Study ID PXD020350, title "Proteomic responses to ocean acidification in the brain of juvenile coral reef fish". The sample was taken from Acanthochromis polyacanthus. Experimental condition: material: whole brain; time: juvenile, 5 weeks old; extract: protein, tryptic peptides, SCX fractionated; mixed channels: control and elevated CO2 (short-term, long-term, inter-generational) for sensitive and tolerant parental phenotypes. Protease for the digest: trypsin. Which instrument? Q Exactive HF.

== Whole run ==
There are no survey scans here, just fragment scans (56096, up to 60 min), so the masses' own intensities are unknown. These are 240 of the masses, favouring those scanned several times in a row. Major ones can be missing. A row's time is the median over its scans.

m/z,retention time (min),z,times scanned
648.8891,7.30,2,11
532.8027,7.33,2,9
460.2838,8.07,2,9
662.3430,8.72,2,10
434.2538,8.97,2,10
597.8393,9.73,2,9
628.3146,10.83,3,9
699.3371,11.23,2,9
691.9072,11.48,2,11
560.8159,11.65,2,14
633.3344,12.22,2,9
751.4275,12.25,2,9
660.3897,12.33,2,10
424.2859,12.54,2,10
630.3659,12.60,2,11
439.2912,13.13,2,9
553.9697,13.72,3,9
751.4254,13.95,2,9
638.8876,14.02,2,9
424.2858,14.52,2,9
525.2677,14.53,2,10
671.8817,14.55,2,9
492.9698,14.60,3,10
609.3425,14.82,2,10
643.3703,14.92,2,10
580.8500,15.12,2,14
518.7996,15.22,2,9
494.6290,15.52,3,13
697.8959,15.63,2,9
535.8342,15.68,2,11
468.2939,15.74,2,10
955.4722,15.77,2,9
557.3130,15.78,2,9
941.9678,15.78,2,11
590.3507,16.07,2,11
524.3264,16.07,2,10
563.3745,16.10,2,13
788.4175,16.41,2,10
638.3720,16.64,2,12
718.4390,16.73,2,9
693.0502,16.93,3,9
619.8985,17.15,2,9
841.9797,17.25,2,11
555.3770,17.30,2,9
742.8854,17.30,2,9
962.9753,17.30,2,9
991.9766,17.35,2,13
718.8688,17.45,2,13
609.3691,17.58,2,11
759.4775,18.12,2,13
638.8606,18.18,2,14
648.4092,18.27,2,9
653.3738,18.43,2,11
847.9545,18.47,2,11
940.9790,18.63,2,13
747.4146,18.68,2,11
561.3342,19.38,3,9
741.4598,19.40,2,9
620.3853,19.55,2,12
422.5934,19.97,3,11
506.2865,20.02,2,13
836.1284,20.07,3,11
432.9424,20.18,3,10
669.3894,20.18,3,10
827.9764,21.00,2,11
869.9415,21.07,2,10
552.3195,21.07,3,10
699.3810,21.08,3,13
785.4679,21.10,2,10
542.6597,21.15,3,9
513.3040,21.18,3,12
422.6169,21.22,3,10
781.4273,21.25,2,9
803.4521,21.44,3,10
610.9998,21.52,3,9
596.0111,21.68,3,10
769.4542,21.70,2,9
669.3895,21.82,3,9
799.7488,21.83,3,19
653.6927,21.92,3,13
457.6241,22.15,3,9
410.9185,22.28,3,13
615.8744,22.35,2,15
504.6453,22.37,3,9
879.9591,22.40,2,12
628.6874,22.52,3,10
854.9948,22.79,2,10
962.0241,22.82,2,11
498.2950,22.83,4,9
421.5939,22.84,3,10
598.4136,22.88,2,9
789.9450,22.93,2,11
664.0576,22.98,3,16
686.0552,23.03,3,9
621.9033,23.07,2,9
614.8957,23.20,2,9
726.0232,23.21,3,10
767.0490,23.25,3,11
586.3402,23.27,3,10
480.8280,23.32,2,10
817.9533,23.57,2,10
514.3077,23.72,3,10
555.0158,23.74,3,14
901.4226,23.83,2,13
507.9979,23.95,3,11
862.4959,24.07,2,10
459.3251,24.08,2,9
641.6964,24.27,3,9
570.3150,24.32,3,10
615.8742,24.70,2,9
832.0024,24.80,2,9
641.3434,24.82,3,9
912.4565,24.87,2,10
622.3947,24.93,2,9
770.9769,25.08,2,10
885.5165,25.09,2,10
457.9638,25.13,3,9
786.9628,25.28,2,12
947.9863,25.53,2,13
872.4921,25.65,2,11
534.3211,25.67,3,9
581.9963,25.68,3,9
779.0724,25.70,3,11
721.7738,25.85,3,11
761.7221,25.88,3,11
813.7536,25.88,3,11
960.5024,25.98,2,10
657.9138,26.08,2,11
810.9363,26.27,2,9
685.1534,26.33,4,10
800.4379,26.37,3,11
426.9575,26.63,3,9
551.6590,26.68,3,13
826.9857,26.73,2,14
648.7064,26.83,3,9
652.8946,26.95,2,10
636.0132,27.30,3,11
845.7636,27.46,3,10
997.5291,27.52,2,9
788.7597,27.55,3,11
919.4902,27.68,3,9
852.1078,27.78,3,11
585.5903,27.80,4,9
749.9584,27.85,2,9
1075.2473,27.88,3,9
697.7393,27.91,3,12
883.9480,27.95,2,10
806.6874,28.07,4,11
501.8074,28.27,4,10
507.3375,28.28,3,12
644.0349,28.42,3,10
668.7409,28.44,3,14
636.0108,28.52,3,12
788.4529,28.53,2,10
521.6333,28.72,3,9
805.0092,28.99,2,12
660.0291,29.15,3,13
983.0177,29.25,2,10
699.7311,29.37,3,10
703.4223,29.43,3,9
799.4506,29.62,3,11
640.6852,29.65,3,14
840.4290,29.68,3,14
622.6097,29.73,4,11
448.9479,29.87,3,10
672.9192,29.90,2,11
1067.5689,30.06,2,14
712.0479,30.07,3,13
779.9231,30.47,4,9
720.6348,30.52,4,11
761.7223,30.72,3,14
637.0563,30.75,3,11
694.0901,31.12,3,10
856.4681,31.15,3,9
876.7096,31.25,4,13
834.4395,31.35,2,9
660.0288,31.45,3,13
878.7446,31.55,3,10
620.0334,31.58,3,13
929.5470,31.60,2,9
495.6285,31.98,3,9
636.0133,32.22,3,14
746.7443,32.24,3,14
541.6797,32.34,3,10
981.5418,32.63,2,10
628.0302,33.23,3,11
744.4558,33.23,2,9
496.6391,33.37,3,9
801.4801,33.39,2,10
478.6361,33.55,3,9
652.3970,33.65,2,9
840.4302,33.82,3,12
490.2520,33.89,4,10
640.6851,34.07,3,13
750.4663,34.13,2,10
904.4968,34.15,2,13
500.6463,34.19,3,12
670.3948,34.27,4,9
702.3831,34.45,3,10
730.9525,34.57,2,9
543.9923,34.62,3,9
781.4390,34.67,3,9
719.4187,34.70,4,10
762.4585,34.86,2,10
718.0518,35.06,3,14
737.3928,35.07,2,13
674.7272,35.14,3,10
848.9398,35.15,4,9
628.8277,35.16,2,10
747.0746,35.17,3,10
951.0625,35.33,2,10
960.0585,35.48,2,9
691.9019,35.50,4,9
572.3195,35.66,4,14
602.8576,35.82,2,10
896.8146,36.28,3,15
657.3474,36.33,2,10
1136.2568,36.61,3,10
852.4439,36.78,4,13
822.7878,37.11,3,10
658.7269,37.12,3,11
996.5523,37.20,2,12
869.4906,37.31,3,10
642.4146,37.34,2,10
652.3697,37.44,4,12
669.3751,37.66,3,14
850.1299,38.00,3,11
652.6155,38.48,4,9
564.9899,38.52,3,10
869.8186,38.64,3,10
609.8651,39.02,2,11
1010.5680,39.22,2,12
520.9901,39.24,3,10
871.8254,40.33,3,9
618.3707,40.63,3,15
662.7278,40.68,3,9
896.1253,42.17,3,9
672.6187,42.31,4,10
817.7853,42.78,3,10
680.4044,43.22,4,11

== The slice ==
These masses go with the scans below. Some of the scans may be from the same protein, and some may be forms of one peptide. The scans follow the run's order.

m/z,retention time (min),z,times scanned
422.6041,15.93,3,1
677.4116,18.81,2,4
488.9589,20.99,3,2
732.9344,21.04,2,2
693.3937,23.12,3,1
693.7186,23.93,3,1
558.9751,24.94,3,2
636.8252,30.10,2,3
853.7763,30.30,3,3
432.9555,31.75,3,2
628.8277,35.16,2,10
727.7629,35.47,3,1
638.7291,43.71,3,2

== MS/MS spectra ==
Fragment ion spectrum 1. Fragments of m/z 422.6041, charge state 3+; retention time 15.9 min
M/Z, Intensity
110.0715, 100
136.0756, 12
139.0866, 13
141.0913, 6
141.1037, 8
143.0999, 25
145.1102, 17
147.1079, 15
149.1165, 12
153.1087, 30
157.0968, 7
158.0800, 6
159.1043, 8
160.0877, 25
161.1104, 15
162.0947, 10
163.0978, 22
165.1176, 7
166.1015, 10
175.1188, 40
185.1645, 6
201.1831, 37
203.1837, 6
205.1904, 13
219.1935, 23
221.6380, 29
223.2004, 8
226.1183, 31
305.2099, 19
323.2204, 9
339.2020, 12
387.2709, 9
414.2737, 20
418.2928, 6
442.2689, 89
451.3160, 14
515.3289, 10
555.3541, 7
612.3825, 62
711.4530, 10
Proposed peptide: (itraq8)-HIVPQIVR
Estimated probability: 0.99
Source protein: L-lactate dehydrogenase (A0A3Q1F5E2)
Peak assignments:
imm(H) 110.0715
b1 442.2689
y5 612.3825
y1 175.1188
internal-PQ 226.1183
b1²⁺ 221.6380
a1 414.2737
tag ion 305.2099
internal-PQI 339.2020
y6 711.4530
y4 515.3289
y3 387.2709
b2 555.3541

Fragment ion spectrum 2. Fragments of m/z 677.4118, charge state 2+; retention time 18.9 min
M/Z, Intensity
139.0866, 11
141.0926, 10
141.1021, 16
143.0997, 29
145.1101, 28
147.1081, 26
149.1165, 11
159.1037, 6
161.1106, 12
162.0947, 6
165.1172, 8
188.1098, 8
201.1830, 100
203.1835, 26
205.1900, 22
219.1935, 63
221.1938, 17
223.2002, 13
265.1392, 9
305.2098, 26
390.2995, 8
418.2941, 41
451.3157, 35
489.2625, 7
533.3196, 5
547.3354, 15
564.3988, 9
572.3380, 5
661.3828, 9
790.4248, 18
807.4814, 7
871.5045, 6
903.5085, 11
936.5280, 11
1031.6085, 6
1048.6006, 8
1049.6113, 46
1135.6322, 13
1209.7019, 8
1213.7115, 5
Proposed peptide: no peptide assigned

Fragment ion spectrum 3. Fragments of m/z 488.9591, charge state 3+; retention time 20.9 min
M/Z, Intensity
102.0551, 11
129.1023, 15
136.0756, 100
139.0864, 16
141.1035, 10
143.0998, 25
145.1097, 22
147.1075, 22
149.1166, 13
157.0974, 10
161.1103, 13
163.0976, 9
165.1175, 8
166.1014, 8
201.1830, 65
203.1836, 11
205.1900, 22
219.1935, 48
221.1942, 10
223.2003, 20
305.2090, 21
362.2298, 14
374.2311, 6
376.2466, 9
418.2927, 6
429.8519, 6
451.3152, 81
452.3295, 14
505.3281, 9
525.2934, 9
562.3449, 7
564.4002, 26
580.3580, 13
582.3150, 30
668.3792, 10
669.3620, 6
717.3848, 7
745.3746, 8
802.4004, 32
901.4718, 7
Proposed peptide: (itraq8)-GYGYGVLK(itraq8)
Estimated probability: 0.99
Source protein: Non-selective voltage-gated ion channel VDAC3 (A0A3Q1EJZ6)
Peak assignments:
imm(Y) 136.0756
y1 451.3152
b5 802.4004
b3 582.3150
y2 564.4002
tag ion 305.2090
b1 362.2298
b2 525.2934
b4 745.3746
b6 901.4718
a4 717.3848

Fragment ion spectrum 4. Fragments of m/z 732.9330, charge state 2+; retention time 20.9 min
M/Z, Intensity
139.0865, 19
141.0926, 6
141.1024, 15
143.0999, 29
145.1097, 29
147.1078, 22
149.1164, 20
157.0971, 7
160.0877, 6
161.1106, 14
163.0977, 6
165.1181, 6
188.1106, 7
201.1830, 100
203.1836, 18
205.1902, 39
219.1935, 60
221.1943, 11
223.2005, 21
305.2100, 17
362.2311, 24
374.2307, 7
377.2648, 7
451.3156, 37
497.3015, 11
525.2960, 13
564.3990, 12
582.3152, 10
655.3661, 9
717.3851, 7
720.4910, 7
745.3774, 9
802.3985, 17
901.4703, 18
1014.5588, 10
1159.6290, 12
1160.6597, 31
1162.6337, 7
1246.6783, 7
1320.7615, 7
The same neutral mass as scan 3, at another charge and at about the same time. Recurring here: that scan's b1, b2, b3, b4, b5, b6, y1 and y2.
Proposed peptide: (itraq8)-GYGYGVLK(itraq8)
Estimated probability: 0.99
Source protein: Non-selective voltage-gated ion channel VDAC3 (A0A3Q1EJZ6)
Peak assignments:
y1 451.3156
b1 362.2311
b6 901.4703
tag ion 305.2100
b5 802.3985
b2 525.2960
y2 564.3990
a2 497.3015
b3 582.3152
b7 1014.5588
b4 745.3774
a4 717.3851
y4 720.4910

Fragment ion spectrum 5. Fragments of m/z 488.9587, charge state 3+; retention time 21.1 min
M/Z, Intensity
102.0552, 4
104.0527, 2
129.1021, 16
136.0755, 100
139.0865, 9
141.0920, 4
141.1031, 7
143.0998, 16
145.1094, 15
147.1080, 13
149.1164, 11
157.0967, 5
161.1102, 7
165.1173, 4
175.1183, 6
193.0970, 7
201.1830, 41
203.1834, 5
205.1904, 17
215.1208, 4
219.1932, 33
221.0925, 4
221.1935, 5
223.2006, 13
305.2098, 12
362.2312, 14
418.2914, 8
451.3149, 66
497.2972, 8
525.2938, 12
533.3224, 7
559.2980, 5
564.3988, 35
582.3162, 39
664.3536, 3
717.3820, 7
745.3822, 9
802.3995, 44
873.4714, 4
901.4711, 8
Same precursor as scan 3 and at about the same time. The peaks in common include that scan's b1, b2, b3, b4, b5, b6, y1 and y2.
Proposed peptide: (itraq8)-GYGYGVLK(itraq8)
Estimated probability: 0.99
Source protein: Non-selective voltage-gated ion channel VDAC3 (A0A3Q1EJZ6)
Peak assignments:
imm(Y) 136.0755
y1 451.3149
b5 802.3995
b3 582.3162
y2 564.3988
internal-GV-CO 129.1021
b1 362.2312
b2 525.2938
tag ion 305.2098
b4 745.3822
a2 497.2972
b6 901.4711
a4 717.3820
internal-YG-CO 193.0970
internal-GV 157.0967
a6 873.4714
internal-YG 221.0925

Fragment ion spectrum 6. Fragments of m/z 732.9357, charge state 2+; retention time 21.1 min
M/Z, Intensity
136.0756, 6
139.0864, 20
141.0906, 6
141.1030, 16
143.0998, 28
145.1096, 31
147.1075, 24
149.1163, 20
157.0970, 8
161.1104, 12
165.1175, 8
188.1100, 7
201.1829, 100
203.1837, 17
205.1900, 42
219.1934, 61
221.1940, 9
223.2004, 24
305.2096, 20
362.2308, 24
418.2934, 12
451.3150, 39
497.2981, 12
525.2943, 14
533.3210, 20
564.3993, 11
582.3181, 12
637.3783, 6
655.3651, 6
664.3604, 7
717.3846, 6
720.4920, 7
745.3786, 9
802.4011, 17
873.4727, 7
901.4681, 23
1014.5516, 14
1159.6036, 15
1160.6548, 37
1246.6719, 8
Same neutral mass as scan 3, at another charge and at about the same time. The peaks in common include scan 3's b1, b2, b3, b4, b5, b6, y1 and y2.
Proposed peptide: (itraq8)-GYGYGVLK(itraq8)
Estimated probability: 0.99
Source protein: Non-selective voltage-gated ion channel VDAC3 (A0A3Q1EJZ6)
Peak assignments:
y1 451.3150
b1 362.2308
b6 901.4681
tag ion 305.2096
b5 802.4011
b7 1014.5516
b2 525.2943
a2 497.2981
b3 582.3181
y2 564.3993
b4 745.3786
a6 873.4727
y4 720.4920
imm(Y) 136.0756
a4 717.3846

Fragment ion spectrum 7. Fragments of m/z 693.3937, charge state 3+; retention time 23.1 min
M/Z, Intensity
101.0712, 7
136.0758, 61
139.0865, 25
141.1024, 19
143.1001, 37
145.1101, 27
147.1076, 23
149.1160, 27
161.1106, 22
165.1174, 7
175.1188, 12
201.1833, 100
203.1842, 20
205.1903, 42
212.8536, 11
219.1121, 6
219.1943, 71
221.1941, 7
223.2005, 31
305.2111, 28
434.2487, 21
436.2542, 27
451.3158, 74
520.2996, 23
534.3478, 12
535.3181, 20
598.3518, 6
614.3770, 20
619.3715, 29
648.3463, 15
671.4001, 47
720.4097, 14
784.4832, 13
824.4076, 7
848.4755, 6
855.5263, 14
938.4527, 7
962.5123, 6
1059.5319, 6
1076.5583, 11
Proposed peptide: (itraq8)-SQVTQNNFALGYK(itraq8)
Estimated probability: 0.90
Source protein: Non-selective voltage-gated ion channel VDAC3 (A0A3Q1EJZ6)
Peak assignments:
y1 451.3158
imm(Y) 136.0758
y3 671.4001
b3 619.3715
tag ion 305.2111
b2 520.2996
y2 614.3770
b4 720.4097
y5 855.5263
y4 784.4832
b7 1076.5583
imm(Q) 101.0712
b5 848.4755
b7-NH3 1059.5319
b6 962.5123

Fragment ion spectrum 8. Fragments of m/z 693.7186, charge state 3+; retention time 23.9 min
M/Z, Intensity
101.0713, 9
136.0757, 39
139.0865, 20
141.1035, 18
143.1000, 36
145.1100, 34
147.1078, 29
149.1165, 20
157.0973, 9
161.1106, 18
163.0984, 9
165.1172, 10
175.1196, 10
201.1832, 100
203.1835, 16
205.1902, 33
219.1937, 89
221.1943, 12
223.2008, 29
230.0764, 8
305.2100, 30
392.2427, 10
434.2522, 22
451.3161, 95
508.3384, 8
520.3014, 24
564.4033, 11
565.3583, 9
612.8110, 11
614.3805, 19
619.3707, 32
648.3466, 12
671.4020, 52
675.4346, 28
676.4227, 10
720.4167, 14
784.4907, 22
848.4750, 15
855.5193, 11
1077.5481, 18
Relative to scan 7, this peptide measures about 0.97 Da heavier. Shared peaks include scan 7's b3, b4, b5, y1, y2, y3, y4 and y5. Shifted by that mass: scan 7's b7 to 1077.5481.
Proposed peptide: (itraq8)-SQVTQNN(deam)FALGYK(itraq8)
Estimated probability: 0.60
Other possibilities: (itraq8)-SQVTQN(deam)NFALGYK(itraq8), probability 0.40
Source protein: Non-selective voltage-gated ion channel VDAC3 (A0A3Q1EJZ6)
Peak assignments, assuming the first:
y1 451.3161
y3 671.4020
imm(Y) 136.0757
b3 619.3707
tag ion 305.2100
b2 520.3014
y4 784.4907
y2 614.3805
b7 1077.5481
b5 848.4750
b4 720.4167
y5 855.5193
b1 392.2427
imm(Q) 101.0713

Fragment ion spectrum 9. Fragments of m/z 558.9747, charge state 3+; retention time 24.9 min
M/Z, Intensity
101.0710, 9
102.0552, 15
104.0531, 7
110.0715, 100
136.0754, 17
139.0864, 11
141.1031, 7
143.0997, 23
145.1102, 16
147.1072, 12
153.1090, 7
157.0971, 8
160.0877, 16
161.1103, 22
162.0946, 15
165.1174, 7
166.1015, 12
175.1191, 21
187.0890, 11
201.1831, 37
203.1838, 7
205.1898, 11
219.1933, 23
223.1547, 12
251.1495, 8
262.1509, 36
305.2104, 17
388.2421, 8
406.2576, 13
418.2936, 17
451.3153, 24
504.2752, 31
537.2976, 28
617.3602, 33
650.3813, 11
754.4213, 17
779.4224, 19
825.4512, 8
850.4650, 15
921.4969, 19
Proposed peptide: (itraq8)-TMIEAAHIIESR
Estimated probability: 0.99
Source protein: Aldehyde dehydrogenase 9 family, member A1b (A0A3Q1F7A5)
Peak assignments:
imm(H) 110.0715
y2 262.1509
y5 617.3602
y4 504.2752
b2 537.2976
y1 175.1191
b6 921.4969
b4 779.4224
tag ion 305.2104
y6 754.4213
imm(E) 102.0552
b5 850.4650
b1 406.2576
internal-HI-CO 223.1547
b3 650.3813
internal-HI 251.1495
y7 825.4512
imm(M) 104.0531

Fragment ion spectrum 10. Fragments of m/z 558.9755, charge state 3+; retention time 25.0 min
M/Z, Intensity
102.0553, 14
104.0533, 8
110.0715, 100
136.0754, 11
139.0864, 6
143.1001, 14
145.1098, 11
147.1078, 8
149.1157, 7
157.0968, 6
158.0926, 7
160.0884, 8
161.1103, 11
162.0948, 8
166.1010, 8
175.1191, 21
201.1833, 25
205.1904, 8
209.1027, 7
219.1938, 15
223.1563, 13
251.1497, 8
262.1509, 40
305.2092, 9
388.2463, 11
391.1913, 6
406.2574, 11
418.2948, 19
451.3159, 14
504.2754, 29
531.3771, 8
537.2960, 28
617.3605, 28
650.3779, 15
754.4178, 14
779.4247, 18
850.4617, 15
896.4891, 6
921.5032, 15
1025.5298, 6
The same precursor as scan 9 and at about the same time. Shared peaks include that scan's b4, b5, b6, y1, y2, y4, y5 and y6.
Proposed peptide: (itraq8)-TMIEAAHIIESR
Estimated probability: 0.99
Source protein: Aldehyde dehydrogenase 9 family, member A1b (A0A3Q1F7A5)
Peak assignments:
imm(H) 110.0715
y2 262.1509
y4 504.2754
b2 537.2960
y5 617.3605
y1 175.1191
b4 779.4247
b6 921.5032
b3 650.3779
b5 850.4617
imm(E) 102.0553
y6 754.4178
internal-HI-CO 223.1563
b1 406.2574
tag ion 305.2092
imm(M) 104.0533
internal-HI 251.1497
y1-NH3 158.0926
internal-AH 209.1027
y8 896.4891
y9 1025.5298
y3 391.1913

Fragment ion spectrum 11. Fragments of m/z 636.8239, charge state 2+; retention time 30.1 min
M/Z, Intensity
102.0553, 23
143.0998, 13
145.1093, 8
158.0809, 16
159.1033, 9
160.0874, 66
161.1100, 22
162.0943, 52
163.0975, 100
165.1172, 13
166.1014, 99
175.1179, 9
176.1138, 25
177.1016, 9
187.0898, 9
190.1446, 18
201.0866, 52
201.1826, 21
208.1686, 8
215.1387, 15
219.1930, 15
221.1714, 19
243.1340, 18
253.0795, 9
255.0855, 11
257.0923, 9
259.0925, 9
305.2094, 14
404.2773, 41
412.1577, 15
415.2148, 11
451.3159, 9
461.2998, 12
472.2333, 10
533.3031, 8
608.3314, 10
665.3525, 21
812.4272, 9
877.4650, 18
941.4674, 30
Proposed peptide: (itraq8)-VGM(ox)GFELEA
Estimated probability: 0.99
Source protein: Non-selective voltage-gated ion channel VDAC3 (A0A3Q1EJZ6)
Peak assignments:
y2-H2O 201.0866
b1 404.2773
b6 941.4674
imm(E) 102.0553
b4 665.3525
b6-CH4SO 877.4650
tag ion 305.2094
b2 461.2998
b3 608.3314
b5 812.4272

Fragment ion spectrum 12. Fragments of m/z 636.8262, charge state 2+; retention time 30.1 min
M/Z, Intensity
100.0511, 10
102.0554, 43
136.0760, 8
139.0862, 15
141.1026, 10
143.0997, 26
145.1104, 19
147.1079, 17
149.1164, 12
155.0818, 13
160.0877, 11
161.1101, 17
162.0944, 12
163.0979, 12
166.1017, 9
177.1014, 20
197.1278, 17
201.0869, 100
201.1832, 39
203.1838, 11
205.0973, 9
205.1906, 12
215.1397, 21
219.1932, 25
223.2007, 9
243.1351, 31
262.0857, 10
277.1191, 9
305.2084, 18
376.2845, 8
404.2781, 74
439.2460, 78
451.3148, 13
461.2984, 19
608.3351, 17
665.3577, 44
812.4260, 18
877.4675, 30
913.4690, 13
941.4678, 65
The same precursor as scan 11 and at about the same time. Shared peaks include that scan's b1, b2, b3, b4, b5 and b6.
Proposed peptide: (itraq8)-VGM(ox)GFELEA
Estimated probability: 0.99
Source protein: Non-selective voltage-gated ion channel VDAC3 (A0A3Q1EJZ6)
Peak assignments:
y2-H2O 201.0869
b1 404.2781
b6 941.4678
b4 665.3577
imm(E) 102.0554
b6-CH4SO 877.4675
b2 461.2984
b5 812.4260
b3 608.3351
a6 913.4690
internal-GM(ox)G 262.0857
a1 376.2845

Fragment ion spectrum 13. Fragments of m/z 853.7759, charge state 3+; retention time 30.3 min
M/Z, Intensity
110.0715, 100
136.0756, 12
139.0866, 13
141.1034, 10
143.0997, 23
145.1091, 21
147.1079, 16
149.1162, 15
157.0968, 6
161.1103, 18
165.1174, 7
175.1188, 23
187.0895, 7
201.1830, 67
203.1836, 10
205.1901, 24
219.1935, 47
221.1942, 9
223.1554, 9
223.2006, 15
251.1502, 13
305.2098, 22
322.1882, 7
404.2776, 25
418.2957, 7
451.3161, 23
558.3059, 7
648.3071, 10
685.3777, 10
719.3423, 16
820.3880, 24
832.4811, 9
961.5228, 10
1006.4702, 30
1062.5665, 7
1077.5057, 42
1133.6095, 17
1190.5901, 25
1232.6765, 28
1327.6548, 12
Proposed peptide: (itraq8)-VNSNLETAVHLAWTAGSNNTR
Estimated probability: 0.99
Source protein: Non-selective voltage-gated ion channel VDAC3 (A0A3Q1EJZ6)
Peak assignments:
imm(H) 110.0715
y10 1077.5057
y9 1006.4702
b9 1232.6765
b1 404.2776
y11 1190.5901
y8 820.3880
y1 175.1188
tag ion 305.2098
b8 1133.6095
y7 719.3423
internal-HL 251.1502
y12 1327.6548
b10²⁺ 685.3777
y6 648.3071
b6 961.5228
internal-HL-CO 223.1554
b5 832.4811
internal-HLA 322.1882
b7 1062.5665

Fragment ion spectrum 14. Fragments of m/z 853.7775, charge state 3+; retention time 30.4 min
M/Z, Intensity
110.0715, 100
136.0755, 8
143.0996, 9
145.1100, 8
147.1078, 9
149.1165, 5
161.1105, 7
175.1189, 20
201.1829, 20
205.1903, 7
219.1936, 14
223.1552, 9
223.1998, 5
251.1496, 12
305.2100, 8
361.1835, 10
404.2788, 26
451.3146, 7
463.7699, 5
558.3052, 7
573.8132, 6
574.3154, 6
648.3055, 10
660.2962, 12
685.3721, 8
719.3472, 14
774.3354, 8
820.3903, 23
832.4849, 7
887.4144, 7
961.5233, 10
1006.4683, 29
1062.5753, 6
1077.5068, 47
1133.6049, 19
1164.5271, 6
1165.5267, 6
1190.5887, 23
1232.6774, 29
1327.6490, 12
The same precursor as scan 13 and at about the same time. The peaks in common include that scan's y1, y6, y7, y8, y9, y10, y11 and y12.
Proposed peptide: (itraq8)-VNSNLETAVHLAWTAGSNNTR
Estimated probability: 0.99
Source protein: Non-selective voltage-gated ion channel VDAC3 (A0A3Q1EJZ6)
Peak assignments:
imm(H) 110.0715
y10 1077.5068
y9 1006.4683
b9 1232.6774
b1 404.2788
y8 820.3903
y11 1190.5887
y1 175.1189
b8 1133.6049
y7 719.3472
y12 1327.6490
internal-HL 251.1496
y6 648.3055
b6 961.5233
internal-HL-CO 223.1552
tag ion 305.2100
b10²⁺ 685.3721
b5 832.4849
b7 1062.5753

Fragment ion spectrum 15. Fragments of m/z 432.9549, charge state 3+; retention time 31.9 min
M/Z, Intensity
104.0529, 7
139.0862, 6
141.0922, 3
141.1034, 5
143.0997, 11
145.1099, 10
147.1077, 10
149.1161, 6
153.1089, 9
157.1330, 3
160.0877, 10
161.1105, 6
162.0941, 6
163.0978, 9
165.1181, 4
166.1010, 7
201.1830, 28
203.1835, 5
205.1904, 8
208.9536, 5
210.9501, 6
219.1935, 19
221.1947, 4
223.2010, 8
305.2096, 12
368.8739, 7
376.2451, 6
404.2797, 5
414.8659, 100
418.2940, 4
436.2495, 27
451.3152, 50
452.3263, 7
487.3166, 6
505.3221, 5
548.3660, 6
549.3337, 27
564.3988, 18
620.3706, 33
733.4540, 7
Proposed peptide: no peptide assigned

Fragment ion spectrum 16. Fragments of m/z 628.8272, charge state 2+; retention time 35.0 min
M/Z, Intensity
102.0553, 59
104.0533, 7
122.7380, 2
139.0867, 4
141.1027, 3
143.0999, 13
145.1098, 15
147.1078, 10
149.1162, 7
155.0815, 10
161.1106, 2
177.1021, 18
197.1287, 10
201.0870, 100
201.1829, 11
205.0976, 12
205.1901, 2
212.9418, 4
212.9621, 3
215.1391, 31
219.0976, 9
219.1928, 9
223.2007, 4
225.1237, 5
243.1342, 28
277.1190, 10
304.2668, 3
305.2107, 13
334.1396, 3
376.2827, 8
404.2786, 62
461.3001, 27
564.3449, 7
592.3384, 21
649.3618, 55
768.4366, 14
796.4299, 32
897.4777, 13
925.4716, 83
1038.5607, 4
Relative to scan 11, this peptide measures about 15.99 Da lighter. Recurring here: scan 11's b1 and b2. Shifted by that mass: that scan's b3 to 592.3384, b4 to 649.3618, b5 to 796.4299, b6 to 925.4716.
Proposed peptide: (itraq8)-VGMGFELEA
Estimated probability: 0.99
Source protein: Non-selective voltage-gated ion channel VDAC3 (A0A3Q1EJZ6)
Peak assignments:
y2-H2O 201.0870
b6 925.4716
b1 404.2786
imm(E) 102.0553
b4 649.3618
b5 796.4299
internal-EL-CO 215.1391
internal-EL 243.1342
b2 461.3001
b3 592.3384
internal-GF-CO 177.1021
a5 768.4366
a6 897.4777
tag ion 305.2107
internal-GF 205.0976
internal-FE 277.1190
y2 219.0976
a1 376.2827
imm(M) 104.0533
a3 564.3449
internal-EL-H2O 225.1237
b7 1038.5607
internal-GFE 334.1396

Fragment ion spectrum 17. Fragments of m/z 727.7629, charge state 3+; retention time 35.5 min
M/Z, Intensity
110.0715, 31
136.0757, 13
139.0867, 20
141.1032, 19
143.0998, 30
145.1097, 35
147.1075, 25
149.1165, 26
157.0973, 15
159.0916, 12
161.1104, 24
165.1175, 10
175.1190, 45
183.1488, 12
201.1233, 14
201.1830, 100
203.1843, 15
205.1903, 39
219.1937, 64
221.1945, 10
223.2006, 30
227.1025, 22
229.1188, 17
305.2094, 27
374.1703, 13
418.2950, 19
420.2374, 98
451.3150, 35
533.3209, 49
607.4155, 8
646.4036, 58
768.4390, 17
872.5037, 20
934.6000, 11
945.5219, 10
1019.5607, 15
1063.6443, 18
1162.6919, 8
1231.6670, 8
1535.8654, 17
Proposed peptide: (itraq8)-DILPEFVEEVVK(itraq8)R
Estimated probability: 0.99
Source protein: Aldehyde dehydrogenase 9 family, member A1b (A0A3Q1F7A5)
Peak assignments:
b1 420.2374
b3 646.4036
b2 533.3209
y1 175.1190
tag ion 305.2094
b5 872.5037
y6 1063.6443
y10 1535.8654
y10²⁺ 768.4390
b6 1019.5607
internal-PEF 374.1703
y5 934.6000
y2 607.4155
y7 1162.6919

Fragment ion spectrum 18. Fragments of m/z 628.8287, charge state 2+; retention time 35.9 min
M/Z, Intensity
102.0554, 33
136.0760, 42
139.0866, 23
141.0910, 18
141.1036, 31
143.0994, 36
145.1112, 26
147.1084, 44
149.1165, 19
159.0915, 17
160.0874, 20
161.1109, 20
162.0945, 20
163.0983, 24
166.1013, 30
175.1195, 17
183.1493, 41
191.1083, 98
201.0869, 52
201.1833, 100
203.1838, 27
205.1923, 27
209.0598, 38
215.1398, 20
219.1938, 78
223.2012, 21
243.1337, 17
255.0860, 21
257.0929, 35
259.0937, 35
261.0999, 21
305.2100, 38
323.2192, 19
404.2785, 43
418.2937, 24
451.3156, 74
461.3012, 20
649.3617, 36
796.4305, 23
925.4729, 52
The same precursor as scan 16. Recurring here: scan 16's b1, b2, b4, b5 and b6.
Proposed peptide: (itraq8)-VGMGFELEA
Estimated probability: 0.99
Source protein: Non-selective voltage-gated ion channel VDAC3 (A0A3Q1EJZ6)
Peak assignments:
y2-H2O 201.0869
b6 925.4729
b1 404.2785
tag ion 305.2100
b4 649.3617
imm(E) 102.0554
b5 796.4305
b2 461.3012

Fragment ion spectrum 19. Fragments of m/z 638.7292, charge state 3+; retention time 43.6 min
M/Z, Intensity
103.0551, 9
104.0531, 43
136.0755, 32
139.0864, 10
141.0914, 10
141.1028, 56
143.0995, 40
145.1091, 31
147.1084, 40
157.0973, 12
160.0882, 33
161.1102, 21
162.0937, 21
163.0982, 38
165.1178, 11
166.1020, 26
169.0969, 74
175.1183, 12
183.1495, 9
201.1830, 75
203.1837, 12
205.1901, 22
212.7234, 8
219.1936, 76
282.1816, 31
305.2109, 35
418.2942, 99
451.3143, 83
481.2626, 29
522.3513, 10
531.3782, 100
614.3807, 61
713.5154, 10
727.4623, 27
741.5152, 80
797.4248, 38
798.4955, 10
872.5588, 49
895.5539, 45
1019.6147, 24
Proposed peptide: (itraq8)-ILPIMFPALYK(itraq8)
Estimated probability: 0.99
Source protein: Serine/threonine protein phosphatase 2A regulatory subunit (A0A3Q1FYT8)
Peak assignments:
b2 531.3782
b1 418.2942
y1 451.3143
b4 741.5152
internal-PA 169.0969
y2 614.3807
internal-PA-CO 141.1028
b5 872.5588
y5 895.5539
imm(M) 104.0531
tag ion 305.2109
imm(Y) 136.0755
internal-PAL 282.1816
y3 727.4623
b6 1019.6147
y4 798.4955
a4 713.5154

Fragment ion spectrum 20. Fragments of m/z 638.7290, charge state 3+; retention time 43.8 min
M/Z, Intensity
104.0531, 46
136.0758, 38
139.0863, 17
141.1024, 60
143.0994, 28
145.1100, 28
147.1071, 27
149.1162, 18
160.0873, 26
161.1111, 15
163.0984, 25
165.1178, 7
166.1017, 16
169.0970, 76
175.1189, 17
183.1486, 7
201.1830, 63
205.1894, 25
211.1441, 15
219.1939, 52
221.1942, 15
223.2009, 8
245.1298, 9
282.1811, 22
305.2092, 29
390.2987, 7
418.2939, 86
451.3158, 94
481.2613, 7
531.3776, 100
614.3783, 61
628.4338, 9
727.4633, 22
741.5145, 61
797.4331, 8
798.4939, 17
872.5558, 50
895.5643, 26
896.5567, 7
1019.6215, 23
Same precursor as scan 19 and at about the same time. Shared peaks include scan 19's b2, b4, b5, b6, y1, y2, y3 and y4.
Proposed peptide: (itraq8)-ILPIMFPALYK(itraq8)
Estimated probability: 0.99
Source protein: Serine/threonine protein phosphatase 2A regulatory subunit (A0A3Q1FYT8)
Peak assignments:
b2 531.3776
y1 451.3158
b1 418.2939
internal-PA 169.0970
b4 741.5145
y2 614.3783
internal-PA-CO 141.1024
b5 872.5558
imm(M) 104.0531
imm(Y) 136.0758
tag ion 305.2092
b6 1019.6215
internal-PAL 282.1811
y3 727.4633
y4 798.4939
internal-LP 211.1441
b3 628.4338
internal-IM 245.1298
a1 390.2987
internal-LP-CO 183.1486

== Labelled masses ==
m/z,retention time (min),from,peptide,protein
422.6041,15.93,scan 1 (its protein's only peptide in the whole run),(itraq8)-HIVPQIVR,L-lactate dehydrogenase (A0A3Q1F5E2) (rests on one peptide)
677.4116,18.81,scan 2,unlabelled,-
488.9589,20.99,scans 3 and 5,(itraq8)-GYGYGVLK(itraq8),Non-selective voltage-gated ion channel VDAC3 (A0A3Q1EJZ6)
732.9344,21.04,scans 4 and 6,(itraq8)-GYGYGVLK(itraq8),Non-selective voltage-gated ion channel VDAC3 (A0A3Q1EJZ6)
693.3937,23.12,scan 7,(itraq8)-SQVTQNNFALGYK(itraq8),Non-selective voltage-gated ion channel VDAC3 (A0A3Q1EJZ6)
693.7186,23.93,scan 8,(itraq8)-SQVTQNN(deam)FALGYK(itraq8) (site uncertain),Non-selective voltage-gated ion channel VDAC3 (A0A3Q1EJZ6)
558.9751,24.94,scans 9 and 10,(itraq8)-TMIEAAHIIESR,"Aldehyde dehydrogenase 9 family, member A1b (A0A3Q1F7A5)"
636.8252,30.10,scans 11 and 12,(itraq8)-VGM(ox)GFELEA,Non-selective voltage-gated ion channel VDAC3 (A0A3Q1EJZ6)
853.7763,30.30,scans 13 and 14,(itraq8)-VNSNLETAVHLAWTAGSNNTR,Non-selective voltage-gated ion channel VDAC3 (A0A3Q1EJZ6)
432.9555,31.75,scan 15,unlabelled,-
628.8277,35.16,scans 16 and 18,(itraq8)-VGMGFELEA,Non-selective voltage-gated ion channel VDAC3 (A0A3Q1EJZ6)
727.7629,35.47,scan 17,(itraq8)-DILPEFVEEVVK(itraq8)R,"Aldehyde dehydrogenase 9 family, member A1b (A0A3Q1F7A5)"
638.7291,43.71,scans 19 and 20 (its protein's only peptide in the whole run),(itraq8)-ILPIMFPALYK(itraq8),Serine/threonine protein phosphatase 2A regulatory subunit (A0A3Q1FYT8) (rests on one peptide)

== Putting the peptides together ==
- Scans 3, 4, 5, 6, 7, 8, 11, 12, 13, 14, 16 and 18: 4 peptides of Non-selective voltage-gated ion channel VDAC3 (A0A3Q1EJZ6). These scans cover residues 60-67, 202-214, 238-258 and 315-323 of its 323 residues.
- Scans 9, 10 and 17: 2 peptides of Aldehyde dehydrogenase 9 family, member A1b (A0A3Q1F7A5). These scans cover residues 101-112 and 324-336 of its 519 residues.